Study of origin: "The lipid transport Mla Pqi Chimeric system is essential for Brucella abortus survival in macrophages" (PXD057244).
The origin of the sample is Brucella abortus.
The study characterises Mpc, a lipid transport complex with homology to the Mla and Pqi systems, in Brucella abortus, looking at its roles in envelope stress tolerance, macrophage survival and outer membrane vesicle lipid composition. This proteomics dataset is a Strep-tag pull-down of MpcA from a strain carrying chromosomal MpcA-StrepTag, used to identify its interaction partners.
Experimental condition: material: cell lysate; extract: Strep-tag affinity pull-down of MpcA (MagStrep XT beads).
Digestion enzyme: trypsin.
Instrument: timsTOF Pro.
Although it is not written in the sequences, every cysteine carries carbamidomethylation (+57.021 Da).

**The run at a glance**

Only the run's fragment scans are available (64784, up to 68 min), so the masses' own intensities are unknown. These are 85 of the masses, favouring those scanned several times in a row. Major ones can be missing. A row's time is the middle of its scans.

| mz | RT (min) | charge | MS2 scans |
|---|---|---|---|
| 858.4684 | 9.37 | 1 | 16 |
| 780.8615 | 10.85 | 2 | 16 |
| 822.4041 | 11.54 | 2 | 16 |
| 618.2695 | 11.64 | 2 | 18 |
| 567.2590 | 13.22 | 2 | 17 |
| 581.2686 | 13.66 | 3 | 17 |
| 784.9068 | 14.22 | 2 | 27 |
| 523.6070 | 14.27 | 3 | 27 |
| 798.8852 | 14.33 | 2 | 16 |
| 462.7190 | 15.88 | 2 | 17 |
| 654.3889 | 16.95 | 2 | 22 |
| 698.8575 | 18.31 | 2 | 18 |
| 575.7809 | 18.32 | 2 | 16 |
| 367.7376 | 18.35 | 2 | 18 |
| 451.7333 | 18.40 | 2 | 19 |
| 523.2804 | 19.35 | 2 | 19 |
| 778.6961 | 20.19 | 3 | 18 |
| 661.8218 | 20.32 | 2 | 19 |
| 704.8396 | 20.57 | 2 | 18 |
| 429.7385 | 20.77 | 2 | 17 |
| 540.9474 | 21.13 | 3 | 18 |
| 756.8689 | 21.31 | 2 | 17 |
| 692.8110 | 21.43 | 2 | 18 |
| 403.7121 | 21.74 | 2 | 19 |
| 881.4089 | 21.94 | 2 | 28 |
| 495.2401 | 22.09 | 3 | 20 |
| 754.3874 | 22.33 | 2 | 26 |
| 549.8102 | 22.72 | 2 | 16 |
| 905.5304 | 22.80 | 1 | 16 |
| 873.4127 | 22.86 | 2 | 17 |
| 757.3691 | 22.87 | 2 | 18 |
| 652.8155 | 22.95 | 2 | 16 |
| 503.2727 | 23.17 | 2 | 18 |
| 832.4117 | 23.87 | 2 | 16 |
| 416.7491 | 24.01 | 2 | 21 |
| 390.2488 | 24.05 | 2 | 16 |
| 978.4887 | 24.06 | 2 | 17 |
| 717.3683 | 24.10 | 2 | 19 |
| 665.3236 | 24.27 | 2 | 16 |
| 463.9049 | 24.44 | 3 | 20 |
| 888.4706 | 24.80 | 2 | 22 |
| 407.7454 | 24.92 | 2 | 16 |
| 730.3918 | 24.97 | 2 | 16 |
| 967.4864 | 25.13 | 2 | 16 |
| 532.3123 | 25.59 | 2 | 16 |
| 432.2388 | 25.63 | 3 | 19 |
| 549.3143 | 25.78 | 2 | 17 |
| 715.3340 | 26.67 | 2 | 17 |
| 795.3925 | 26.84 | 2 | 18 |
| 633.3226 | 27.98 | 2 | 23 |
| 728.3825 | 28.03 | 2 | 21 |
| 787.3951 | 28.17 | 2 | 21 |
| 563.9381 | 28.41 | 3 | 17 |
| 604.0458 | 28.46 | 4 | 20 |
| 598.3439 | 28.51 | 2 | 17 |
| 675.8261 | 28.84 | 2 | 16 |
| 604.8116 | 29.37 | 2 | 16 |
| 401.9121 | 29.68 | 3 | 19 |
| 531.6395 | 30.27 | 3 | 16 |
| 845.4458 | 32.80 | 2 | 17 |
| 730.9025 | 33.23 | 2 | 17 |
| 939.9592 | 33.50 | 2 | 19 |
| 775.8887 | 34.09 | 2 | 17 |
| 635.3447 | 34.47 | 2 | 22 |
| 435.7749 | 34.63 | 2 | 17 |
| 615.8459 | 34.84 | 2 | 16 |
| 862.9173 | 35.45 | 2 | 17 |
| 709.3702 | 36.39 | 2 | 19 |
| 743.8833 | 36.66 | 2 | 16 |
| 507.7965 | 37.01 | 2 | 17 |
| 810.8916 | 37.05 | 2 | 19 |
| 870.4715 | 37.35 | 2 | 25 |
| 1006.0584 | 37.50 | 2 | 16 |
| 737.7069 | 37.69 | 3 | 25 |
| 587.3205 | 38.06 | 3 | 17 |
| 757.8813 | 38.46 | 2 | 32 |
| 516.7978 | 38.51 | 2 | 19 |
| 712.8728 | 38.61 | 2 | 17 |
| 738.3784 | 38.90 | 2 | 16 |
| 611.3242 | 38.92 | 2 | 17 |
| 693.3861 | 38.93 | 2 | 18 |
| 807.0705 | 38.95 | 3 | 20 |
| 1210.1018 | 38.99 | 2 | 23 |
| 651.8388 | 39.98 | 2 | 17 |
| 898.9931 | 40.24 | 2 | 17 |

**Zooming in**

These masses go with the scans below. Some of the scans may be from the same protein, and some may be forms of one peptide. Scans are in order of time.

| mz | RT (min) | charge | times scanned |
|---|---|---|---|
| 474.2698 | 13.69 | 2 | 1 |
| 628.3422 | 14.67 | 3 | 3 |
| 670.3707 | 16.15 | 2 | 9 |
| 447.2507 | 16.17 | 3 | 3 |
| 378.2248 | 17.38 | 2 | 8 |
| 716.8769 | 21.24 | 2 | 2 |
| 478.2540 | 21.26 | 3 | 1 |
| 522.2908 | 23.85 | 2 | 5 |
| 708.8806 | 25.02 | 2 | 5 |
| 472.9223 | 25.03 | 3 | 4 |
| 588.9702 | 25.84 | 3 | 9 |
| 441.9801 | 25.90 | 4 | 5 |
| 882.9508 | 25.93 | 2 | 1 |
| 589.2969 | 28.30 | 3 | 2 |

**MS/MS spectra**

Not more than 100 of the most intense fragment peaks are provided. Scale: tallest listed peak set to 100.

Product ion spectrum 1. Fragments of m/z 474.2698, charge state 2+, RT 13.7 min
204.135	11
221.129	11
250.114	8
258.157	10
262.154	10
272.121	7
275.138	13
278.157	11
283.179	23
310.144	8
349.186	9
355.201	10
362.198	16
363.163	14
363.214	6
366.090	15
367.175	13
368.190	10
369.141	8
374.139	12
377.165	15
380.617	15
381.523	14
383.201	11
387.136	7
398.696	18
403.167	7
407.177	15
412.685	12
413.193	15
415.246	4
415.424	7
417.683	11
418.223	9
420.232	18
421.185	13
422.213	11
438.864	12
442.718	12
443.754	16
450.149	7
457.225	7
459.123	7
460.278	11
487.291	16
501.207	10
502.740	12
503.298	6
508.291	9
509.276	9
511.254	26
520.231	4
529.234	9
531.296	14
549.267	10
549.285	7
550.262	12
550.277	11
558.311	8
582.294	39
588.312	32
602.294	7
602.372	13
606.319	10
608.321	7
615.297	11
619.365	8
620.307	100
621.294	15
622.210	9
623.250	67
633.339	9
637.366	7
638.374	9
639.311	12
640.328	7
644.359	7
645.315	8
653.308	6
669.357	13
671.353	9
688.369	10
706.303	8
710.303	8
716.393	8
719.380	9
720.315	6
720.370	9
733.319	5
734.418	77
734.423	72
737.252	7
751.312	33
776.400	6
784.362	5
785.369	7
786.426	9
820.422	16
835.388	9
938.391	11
Peak labels: y2 = 204.135, y4 = 362.198, y5 = 509.276, y6 = 637.366, y7 = 734.418, y6-18 = 619.365, a3 = 283.179
Putative IDs: {"NVPKFSAGK": "90%"}
From: DNA-binding protein HU (BruAb1_1111, Q57D32)
Likely also present: QTVAEAAMK (2+), giving y5 = 549.267, y6 = 620.307, y7 = 719.380, y8 = 820.422

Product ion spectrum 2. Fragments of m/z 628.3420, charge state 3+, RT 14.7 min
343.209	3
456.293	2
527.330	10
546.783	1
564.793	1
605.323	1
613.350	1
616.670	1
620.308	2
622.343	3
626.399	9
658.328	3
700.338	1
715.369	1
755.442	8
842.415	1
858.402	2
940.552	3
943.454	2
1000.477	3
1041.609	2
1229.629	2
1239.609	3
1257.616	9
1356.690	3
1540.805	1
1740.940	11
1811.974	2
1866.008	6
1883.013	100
Peak labels: y3 = 343.209, y4 = 456.293, y5 = 527.330, y6 = 626.399, y7 = 755.442, y9 = 940.552, y10 = 1041.609, y12^2+ = 613.350, y17 = 1740.940, y18 = 1811.974, b7 = 658.328, b9 = 842.415, b10 = 943.454, b11 = 1000.477, b12^2+ = 564.793, b13 = 1257.616, b14 = 1356.690, b16 = 1540.805, b13-18 = 1239.609, b13-18^2+ = 620.308, a13 = 1229.629, prec-18^3+ = 622.343, prec = 1883.013
Putative IDs: {"AASTGRNPSTGKEVAIPAR": "99%"}
From: DNA-binding protein HU (BruAb1_1111, Q57D32)

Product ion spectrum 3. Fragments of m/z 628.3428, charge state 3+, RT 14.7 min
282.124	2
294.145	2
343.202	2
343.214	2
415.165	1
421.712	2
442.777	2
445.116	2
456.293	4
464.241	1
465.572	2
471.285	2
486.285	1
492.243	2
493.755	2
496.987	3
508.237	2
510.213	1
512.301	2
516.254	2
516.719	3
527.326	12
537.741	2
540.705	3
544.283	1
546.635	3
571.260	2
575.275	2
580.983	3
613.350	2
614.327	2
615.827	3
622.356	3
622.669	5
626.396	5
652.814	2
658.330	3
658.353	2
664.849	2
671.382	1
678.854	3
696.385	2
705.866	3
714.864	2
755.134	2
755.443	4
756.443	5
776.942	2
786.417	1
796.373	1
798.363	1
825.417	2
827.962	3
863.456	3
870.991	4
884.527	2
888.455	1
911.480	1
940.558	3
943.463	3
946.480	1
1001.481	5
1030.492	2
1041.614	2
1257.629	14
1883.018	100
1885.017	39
The same precursor as scan 2 and at about the same time. Recurring here: that scan's y3, y4, y5, y6, y7, y9, y10 and y12^2+.
Peak labels: y3 = 343.214, y4 = 456.293, y5 = 527.326, y6 = 626.396, y7 = 755.443, y9 = 940.558, y10 = 1041.614, y12^2+ = 613.350, y15^2+ = 776.942, y17^3+ = 580.983, b6 = 544.283, b7 = 658.330, b9^2+ = 421.712, b10 = 943.463, b13 = 1257.629, b14^2+ = 678.854, y10-18^2+ = 512.301, b15-17^2+ = 705.866, prec-17^3+ = 622.669, prec = 1883.018
Putative IDs: {"AASTGRNPSTGKEVAIPAR": "99%"}
From: DNA-binding protein HU (BruAb1_1111, Q57D32)

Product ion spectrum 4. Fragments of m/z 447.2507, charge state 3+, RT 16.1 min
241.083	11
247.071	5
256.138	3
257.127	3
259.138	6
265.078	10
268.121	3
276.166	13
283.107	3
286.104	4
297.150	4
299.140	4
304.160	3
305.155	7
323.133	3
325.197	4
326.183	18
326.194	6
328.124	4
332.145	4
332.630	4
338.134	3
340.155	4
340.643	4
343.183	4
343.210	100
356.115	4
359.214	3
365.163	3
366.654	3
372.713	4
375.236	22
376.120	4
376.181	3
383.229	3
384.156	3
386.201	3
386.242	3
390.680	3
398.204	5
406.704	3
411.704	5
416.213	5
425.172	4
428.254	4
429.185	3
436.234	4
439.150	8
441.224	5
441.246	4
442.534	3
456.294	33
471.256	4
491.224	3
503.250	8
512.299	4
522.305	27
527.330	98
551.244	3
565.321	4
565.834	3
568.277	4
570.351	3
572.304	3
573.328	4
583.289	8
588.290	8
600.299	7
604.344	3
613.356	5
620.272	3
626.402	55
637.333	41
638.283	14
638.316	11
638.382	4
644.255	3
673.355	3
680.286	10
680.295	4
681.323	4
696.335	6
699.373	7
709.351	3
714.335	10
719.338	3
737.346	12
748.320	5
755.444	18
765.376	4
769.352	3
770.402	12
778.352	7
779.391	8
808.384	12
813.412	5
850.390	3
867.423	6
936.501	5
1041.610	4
Compared with scan 2, this peptide measures about 543.27 Da lighter. Shared peaks include that scan's y3, y4, y5, y6, y7, y10 and y12^2+. Moved by the same mass: that scan's b9 to 299.140 (b3 here), b13 to 714.335 (b7 here), b14 to 813.412 (b8 here).
Peak labels: y3 = 343.210, y4 = 456.294, y5 = 527.330, y6 = 626.402, y7 = 755.444, y10 = 1041.610, y12^2+ = 613.356, b3 = 299.140, b7 = 714.335, b8 = 813.412, y3-18 = 325.197, y3-17 = 326.183, y10-18^2+ = 512.299, y12-18^2+ = 604.344, b6-17 = 568.277, b7-18 = 696.335, b8-18^2+ = 398.204, b9-17 = 867.423, prec-18^3+ = 441.246, int TGKE = 416.213, int KEVA = 428.254, int PSTGK = 471.256, int PSTGKE = 600.299
Putative IDs: {"NPSTGKEVAIPAR": "99%"}
From: DNA-binding protein HU (BruAb1_1111, Q57D32)

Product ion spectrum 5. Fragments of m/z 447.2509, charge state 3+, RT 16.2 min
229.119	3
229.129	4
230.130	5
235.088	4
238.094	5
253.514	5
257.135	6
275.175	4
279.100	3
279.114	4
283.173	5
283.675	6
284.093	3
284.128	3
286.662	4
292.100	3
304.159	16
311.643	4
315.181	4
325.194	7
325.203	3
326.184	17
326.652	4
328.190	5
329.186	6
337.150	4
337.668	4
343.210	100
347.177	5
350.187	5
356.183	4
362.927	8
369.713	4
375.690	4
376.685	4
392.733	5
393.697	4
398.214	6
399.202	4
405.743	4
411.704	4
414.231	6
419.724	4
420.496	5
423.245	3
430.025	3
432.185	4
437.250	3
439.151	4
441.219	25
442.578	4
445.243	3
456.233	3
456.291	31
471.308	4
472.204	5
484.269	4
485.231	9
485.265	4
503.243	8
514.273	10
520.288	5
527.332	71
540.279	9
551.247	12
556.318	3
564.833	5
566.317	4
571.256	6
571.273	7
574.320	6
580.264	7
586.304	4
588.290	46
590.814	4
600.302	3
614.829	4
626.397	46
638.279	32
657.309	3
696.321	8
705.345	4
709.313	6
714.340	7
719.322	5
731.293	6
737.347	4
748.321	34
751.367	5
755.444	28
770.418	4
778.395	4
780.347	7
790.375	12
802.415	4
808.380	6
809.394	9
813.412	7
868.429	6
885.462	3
Same precursor as scan 4 and at about the same time. The peaks in common include scan 4's b7, b8, y3, y4, y5, y6 and y7.
Peak labels: y3 = 343.210, y4 = 456.291, y5 = 527.332, y6 = 626.397, y7 = 755.444, y11^2+ = 564.833, b7 = 714.340, b8 = 813.412, y2-17 = 229.129, y3-17 = 326.184, y7-17^2+ = 369.713, y11-17^2+ = 556.318, b7-18 = 696.321, b12-18^2+ = 574.320, int PSTGKE = 600.302
Putative IDs: {"NPSTGKEVAIPAR": "99%"}
From: DNA-binding protein HU (BruAb1_1111, Q57D32)

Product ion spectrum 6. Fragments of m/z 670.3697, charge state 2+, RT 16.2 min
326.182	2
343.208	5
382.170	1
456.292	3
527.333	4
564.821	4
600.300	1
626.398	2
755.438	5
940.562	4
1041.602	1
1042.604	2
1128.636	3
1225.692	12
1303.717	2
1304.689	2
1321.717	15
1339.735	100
Same neutral mass as scan 4, at another charge and at about the same time. Shared peaks include that scan's y3, y4, y5, y6, y7 and y10.
Peak labels: y3 = 343.208, y4 = 456.292, y5 = 527.333, y6 = 626.398, y7 = 755.438, y9 = 940.562, y10 = 1041.602, y11 = 1128.636, y11^2+ = 564.821, y12 = 1225.692, y3-17 = 326.182, b4-18 = 382.170, prec = 1339.735, int PSTGKE = 600.300
Putative IDs: {"NPSTGKEVAIPAR": "99%"}
From: DNA-binding protein HU (BruAb1_1111, Q57D32)

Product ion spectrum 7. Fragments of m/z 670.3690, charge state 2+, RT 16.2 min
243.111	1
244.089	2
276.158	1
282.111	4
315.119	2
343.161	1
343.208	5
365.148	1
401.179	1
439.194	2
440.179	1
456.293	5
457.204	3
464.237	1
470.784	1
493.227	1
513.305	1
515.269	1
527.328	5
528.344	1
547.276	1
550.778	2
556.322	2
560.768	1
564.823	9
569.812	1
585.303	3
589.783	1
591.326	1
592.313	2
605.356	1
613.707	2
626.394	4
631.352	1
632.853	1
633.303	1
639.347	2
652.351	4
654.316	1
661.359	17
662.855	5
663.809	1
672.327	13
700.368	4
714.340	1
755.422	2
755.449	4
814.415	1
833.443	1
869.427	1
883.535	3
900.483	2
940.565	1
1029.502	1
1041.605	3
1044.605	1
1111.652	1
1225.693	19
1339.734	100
The same precursor as scan 6 and at about the same time. The peaks in common include scan 6's y4, y5, y6, y7, y9, y10, y11^2+ and y12.
Peak labels: y3 = 343.208, y4 = 456.293, y5 = 527.328, y6 = 626.394, y7 = 755.449, y8 = 883.535, y9 = 940.565, y9^2+ = 470.784, y10 = 1041.605, y11^2+ = 564.823, y12 = 1225.693, b5 = 457.204, b6 = 585.303, b7 = 714.340, b3-17 = 282.111, b5-18 = 439.194, b5-17 = 440.179, prec-18^2+ = 661.359, prec = 1339.734, int PSTG = 343.161
Putative IDs: {"NPSTGKEVAIPAR": "99%"}
From: DNA-binding protein HU (BruAb1_1111, Q57D32)

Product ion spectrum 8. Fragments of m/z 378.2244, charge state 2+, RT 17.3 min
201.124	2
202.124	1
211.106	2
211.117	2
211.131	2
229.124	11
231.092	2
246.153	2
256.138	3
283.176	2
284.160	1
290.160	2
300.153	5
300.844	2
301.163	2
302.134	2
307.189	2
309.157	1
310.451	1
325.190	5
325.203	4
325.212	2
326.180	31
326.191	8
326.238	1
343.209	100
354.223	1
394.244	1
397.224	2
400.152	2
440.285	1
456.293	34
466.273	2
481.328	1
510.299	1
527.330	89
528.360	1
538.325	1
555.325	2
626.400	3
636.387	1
Compared with scan 7, the neutral mass is about 584.29 Da lighter. Shared peaks include scan 7's y3, y4, y5 and y6.
Peak labels: y2 = 246.153, y3 = 343.209, y4 = 456.293, y5 = 527.330, y6 = 626.400, b3 = 300.153, b5 = 510.299, y3-17 = 326.180, b2-18 = 211.106, a2 = 201.124
Putative IDs: {"EVAIPAR": "99%"}
From: DNA-binding protein HU (BruAb1_1111, Q57D32)

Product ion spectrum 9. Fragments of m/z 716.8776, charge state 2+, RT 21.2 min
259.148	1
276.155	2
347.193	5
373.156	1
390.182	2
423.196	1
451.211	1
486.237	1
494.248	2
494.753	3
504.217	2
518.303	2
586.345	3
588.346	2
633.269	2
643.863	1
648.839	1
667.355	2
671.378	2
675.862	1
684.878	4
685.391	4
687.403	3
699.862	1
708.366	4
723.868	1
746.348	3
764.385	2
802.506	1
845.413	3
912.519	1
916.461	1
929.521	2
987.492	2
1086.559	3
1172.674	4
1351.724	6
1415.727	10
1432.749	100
Peak labels: y2 = 276.155, y3 = 347.193, y6 = 588.346, y7 = 687.403, y9 = 929.521, y11^2+ = 586.345, b3 = 390.182, b4 = 504.217, b5 = 633.269, b6 = 746.348, b7 = 845.413, b8 = 916.461, b9 = 987.492, b9^2+ = 494.248, b10 = 1086.559, y9-17 = 912.519, b3-17 = 373.156, prec-64^2+ = 684.878, prec-17^2+ = 708.366, prec = 1432.749
Putative IDs: {"M[Oxidation]NKNELVAAVAEK": "99%"}
From: DNA-binding protein HU (BruAb1_1111, Q57D32)

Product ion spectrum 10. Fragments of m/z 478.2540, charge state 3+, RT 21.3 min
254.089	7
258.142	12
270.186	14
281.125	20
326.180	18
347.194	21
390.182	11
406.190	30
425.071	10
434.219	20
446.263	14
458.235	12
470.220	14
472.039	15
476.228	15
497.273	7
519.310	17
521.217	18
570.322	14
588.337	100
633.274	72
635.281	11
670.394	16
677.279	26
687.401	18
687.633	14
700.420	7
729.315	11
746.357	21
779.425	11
The same neutral mass as scan 9, in a different charge state and at about the same time. The peaks in common include scan 9's b3, b5, b6, y3, y6 and y7.
Peak labels: y3 = 347.194, y4 = 446.263, y6 = 588.337, y7 = 687.401, b3 = 390.182, b5 = 633.274, b6 = 746.357, y2-18 = 258.142, y6-18 = 570.322
Putative IDs: {"M[Oxidation]NKNELVAAVAEK": "99%"}
From: DNA-binding protein HU (BruAb1_1111, Q57D32)

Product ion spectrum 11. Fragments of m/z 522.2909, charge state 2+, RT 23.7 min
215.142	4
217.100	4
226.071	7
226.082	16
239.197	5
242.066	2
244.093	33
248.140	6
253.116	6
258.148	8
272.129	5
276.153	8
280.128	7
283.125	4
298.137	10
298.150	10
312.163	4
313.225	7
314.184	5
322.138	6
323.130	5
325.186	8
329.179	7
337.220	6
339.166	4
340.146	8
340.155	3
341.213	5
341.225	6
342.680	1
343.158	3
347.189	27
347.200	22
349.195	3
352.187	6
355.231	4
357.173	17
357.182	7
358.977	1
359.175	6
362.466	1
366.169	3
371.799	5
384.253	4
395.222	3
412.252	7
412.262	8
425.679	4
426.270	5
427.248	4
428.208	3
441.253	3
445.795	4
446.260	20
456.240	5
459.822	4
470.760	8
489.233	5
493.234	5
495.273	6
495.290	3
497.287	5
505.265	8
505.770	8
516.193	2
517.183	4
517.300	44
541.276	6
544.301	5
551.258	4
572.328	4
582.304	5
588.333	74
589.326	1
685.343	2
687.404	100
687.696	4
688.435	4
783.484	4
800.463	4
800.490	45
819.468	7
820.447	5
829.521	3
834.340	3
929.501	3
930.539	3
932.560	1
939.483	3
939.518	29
Against scan 10, the neutral mass is about 389.17 Da lighter. Shared peaks include that scan's y3, y4, y6 and y7.
Peak labels: y2 = 276.153, y3 = 347.189, y4 = 446.260, y5 = 517.300, y6 = 588.333, y7 = 687.404, y8 = 800.490, b2 = 244.093, b3 = 357.173, b4 = 456.240, y2-18 = 258.148, b2-18 = 226.082, b3-18 = 339.166, b3-17 = 340.146, a3 = 329.179, int LVAA = 355.231
Putative IDs: {"NELVAAVAEK": "99%"}
From: DNA-binding protein HU (BruAb1_1111, Q57D32)

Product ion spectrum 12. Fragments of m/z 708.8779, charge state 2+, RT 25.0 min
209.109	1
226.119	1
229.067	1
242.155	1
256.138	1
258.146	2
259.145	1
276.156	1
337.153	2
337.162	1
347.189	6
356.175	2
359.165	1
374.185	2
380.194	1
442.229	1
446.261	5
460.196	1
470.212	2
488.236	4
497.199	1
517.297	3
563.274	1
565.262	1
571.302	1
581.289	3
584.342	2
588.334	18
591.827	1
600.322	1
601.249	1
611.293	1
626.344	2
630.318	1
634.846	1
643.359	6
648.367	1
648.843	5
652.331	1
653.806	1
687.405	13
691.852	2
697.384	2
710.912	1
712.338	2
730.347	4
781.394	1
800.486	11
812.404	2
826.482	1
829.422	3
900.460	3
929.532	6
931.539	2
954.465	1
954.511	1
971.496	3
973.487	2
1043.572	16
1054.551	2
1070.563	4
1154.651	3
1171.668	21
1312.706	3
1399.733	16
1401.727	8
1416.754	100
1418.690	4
Against scan 10, the neutral mass is about 16.00 Da lighter. Shared peaks include scan 10's y3, y4, y6 and y7. Moved by the same mass: that scan's b3 to 374.185, b6 to 730.347.
Peak labels: y2 = 276.156, y3 = 347.189, y4 = 446.261, y5 = 517.297, y6 = 588.334, y7 = 687.405, y8 = 800.486, y9 = 929.532, y10 = 1043.572, y11 = 1171.668, y12^2+ = 643.359, b3 = 374.185, b6 = 730.347, b7 = 829.422, b8 = 900.460, b9 = 971.496, b10 = 1070.563, b11^2+ = 571.302, y2-18 = 258.146, y11-17 = 1154.651, y12-17^2+ = 634.846, b2-17 = 229.067, b3-18 = 356.175, b4-18 = 470.212, b6-18 = 712.338, b7-17 = 812.404, b9-17 = 954.465, prec = 1416.754
Putative IDs: {"MNKNELVAAVAEK": "99%"}
From: DNA-binding protein HU (BruAb1_1111, Q57D32)

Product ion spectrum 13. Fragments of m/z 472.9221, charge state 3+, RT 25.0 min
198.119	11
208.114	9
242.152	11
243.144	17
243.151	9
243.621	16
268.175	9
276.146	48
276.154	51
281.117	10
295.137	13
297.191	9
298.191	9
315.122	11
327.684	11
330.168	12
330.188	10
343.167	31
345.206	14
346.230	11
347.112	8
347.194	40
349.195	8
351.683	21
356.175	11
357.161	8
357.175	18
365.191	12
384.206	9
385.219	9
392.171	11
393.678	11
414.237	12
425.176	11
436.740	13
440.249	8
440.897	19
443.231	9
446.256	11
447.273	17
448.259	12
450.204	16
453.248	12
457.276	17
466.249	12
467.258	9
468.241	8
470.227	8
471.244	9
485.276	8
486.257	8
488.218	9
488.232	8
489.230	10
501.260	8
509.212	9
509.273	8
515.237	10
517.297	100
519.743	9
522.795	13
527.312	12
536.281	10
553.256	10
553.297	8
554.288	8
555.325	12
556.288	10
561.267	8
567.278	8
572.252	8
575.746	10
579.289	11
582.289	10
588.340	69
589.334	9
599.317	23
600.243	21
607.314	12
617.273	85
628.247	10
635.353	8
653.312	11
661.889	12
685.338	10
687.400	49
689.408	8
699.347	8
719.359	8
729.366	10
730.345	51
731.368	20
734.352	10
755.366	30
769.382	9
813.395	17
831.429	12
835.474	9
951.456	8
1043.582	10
Same neutral mass as scan 12, in a different charge state and at about the same time. The peaks in common include scan 12's b6, y2, y3, y4, y5, y6, y7 and y10.
Peak labels: y2 = 276.154, y3 = 347.194, y4 = 446.256, y5 = 517.297, y6 = 588.340, y7 = 687.400, y10 = 1043.582, b4 = 488.232, b5 = 617.273, b6 = 730.345, b9^2+ = 486.257, y3-17 = 330.168, b3-18 = 356.175, b3-17 = 357.161, b4-18 = 470.227, b5-17 = 600.243, int VAA = 242.152, int NEL = 357.175, int KNEL = 485.276
Putative IDs: {"MNKNELVAAVAEK": "99%"}
From: DNA-binding protein HU (BruAb1_1111, Q57D32)

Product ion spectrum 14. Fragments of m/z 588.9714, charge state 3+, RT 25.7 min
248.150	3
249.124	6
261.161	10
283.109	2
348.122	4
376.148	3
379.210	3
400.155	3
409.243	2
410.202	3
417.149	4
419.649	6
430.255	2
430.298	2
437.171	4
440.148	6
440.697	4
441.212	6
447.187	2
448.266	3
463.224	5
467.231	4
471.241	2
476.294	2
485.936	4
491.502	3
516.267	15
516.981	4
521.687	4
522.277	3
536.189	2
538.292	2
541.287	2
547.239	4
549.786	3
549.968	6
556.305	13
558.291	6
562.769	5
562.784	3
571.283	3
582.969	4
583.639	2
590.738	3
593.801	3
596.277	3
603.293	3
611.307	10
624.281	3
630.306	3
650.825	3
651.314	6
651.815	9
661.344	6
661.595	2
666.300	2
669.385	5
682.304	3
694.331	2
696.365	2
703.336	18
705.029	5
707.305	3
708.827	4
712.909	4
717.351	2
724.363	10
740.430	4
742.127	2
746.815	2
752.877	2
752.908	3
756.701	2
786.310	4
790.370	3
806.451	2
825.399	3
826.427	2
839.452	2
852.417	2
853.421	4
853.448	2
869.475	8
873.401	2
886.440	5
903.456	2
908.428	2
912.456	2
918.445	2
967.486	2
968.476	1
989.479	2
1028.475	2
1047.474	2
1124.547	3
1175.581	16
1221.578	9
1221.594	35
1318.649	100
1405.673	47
Peak labels: y3 = 379.210, y4 = 516.267, y6 = 724.363, y7 = 852.417, y10 = 1124.547, y10^2+ = 562.769, y11 = 1221.594, y11^2+ = 611.307, y12 = 1318.649, y13 = 1405.673, y13^2+ = 703.336, y14^2+ = 752.877, b2 = 261.161, y12-18^2+ = 650.825, y12-17^2+ = 651.314, y13-18^2+ = 694.331, prec-18^3+ = 582.969, y12-17^2+ isotope = 651.815
Putative IDs: {"LFVSPPSANQHAHFGR": "99%"}
From: UPF0423 protein BruAb2_0820 (BruAb2_0820, Q577H1)

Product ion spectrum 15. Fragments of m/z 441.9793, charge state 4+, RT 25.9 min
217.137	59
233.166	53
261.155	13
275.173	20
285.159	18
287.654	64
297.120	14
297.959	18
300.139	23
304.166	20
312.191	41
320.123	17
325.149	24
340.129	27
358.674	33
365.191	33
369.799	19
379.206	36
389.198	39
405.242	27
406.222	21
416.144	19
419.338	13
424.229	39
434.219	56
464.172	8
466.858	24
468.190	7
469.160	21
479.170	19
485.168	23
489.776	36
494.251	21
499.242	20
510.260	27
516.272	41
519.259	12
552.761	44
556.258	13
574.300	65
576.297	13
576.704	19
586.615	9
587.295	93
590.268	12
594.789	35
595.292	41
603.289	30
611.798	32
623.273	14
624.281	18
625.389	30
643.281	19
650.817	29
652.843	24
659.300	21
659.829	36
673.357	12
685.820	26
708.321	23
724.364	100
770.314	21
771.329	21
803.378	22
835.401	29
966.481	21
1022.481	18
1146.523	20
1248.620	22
The same neutral mass as scan 14, at another charge and at about the same time. Recurring here: scan 14's b2, y3, y4 and y6.
Peak labels: y3 = 379.206, y4 = 516.272, y5 = 587.295, y6 = 724.364, y8 = 966.481, y9^2+ = 519.259, y12^2+ = 659.829, b2 = 261.155, y4-17 = 499.242, y7-17 = 835.401, y12-18^2+ = 650.817, a2 = 233.166
Putative IDs: {"LFVSPPSANQHAHFGR": "99%"}
From: UPF0423 protein BruAb2_0820 (BruAb2_0820, Q577H1)

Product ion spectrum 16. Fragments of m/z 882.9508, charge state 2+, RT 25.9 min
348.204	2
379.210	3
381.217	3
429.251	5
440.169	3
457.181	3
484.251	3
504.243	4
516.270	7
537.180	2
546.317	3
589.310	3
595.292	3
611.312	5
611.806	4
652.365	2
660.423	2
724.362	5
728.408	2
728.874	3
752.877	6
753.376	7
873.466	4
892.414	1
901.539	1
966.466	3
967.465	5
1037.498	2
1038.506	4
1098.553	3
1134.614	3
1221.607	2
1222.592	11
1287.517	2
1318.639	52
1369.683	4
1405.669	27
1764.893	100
The same neutral mass as scan 15, at another charge and at about the same time. Recurring here: that scan's y3, y4, y6 and y8.
Peak labels: y3 = 379.210, y4 = 516.270, y6 = 724.362, y8 = 966.466, y9 = 1037.498, y11 = 1221.607, y12 = 1318.639, y13 = 1405.669, y14^2+ = 752.877, b7 = 728.408, b4-18 = 429.251, b13-17 = 1369.683, prec = 1764.893, int VSPP = 381.217, y14^2+ isotope = 753.376
Putative IDs: {"LFVSPPSANQHAHFGR": "99%"}
From: UPF0423 protein BruAb2_0820 (BruAb2_0820, Q577H1)

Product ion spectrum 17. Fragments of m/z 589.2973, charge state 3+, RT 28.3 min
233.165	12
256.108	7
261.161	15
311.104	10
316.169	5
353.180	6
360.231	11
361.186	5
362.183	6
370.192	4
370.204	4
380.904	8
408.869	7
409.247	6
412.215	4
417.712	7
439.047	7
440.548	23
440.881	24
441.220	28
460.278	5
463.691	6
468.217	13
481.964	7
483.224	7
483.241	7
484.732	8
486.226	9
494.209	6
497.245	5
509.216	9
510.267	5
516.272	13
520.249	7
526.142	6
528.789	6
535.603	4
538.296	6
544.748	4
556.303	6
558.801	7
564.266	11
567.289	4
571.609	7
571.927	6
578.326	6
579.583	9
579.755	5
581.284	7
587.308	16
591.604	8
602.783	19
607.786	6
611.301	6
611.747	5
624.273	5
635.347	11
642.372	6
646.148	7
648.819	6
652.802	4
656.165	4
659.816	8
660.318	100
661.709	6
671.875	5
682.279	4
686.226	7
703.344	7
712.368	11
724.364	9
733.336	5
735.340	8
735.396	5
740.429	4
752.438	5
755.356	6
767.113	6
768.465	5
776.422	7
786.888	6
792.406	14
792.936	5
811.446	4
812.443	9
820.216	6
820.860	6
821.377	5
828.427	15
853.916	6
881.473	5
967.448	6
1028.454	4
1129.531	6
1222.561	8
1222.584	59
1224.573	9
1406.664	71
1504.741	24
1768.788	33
Against scan 14, this peptide measures about 0.98 Da heavier. Recurring here: that scan's b2, y4 and y6. Moved by the same mass: that scan's y11 to 1222.561, y13 to 1406.664.
Peak labels: y4 = 516.272, y5 = 587.308, y6 = 724.364, y8 = 967.448, y11 = 1222.561, y12^2+ = 660.318, y13 = 1406.664, b2 = 261.161, b3 = 360.231, y3-17 = 362.183, y11-18^2+ = 602.783, b11-18^2+ = 581.284, a2 = 233.165
Putative IDs: {"LFVSPPSAN[Deamidated]QHAHFGR": "75%", "LFVSPPSANQ[Deamidated]HAHFGR": "25%"}
Same sequence; the site is what is uncertain.
From: UPF0423 protein BruAb2_0820 (BruAb2_0820, Q577H1)

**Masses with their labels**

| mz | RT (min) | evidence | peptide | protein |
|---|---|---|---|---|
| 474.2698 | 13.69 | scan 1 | NVPKFSAGK | DNA-binding protein HU (Q57D32) |
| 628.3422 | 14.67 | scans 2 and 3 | AASTGRNPSTGKEVAIPAR | DNA-binding protein HU (Q57D32) |
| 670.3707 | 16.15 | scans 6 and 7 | NPSTGKEVAIPAR | DNA-binding protein HU (Q57D32) |
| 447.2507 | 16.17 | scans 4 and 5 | NPSTGKEVAIPAR | DNA-binding protein HU (Q57D32) |
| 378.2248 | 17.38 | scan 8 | EVAIPAR | DNA-binding protein HU (Q57D32) |
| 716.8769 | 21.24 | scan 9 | M[Oxidation]NKNELVAAVAEK | DNA-binding protein HU (Q57D32) |
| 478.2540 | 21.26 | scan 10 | M[Oxidation]NKNELVAAVAEK | DNA-binding protein HU (Q57D32) |
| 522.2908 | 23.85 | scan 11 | NELVAAVAEK | DNA-binding protein HU (Q57D32) |
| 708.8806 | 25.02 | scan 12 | MNKNELVAAVAEK | DNA-binding protein HU (Q57D32) |
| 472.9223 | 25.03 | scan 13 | MNKNELVAAVAEK | DNA-binding protein HU (Q57D32) |
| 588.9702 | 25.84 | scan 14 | LFVSPPSANQHAHFGR | BruAb2_0820 |
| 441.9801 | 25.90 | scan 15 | LFVSPPSANQHAHFGR | BruAb2_0820 |
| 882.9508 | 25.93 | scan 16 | LFVSPPSANQHAHFGR | BruAb2_0820 |
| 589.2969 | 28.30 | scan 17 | LFVSPPSAN[Deamidated]QHAHFGR (site uncertain) | BruAb2_0820 |

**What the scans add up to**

- Scans 1, 2, 3, 4, 5, 6, 7, 8, 9, 10, 11, 12 and 13: 6 peptides of DNA-binding protein HU (BruAb1_1111, Q57D32). These scans cover residues 1-13 and 56-83 of its 91 residues.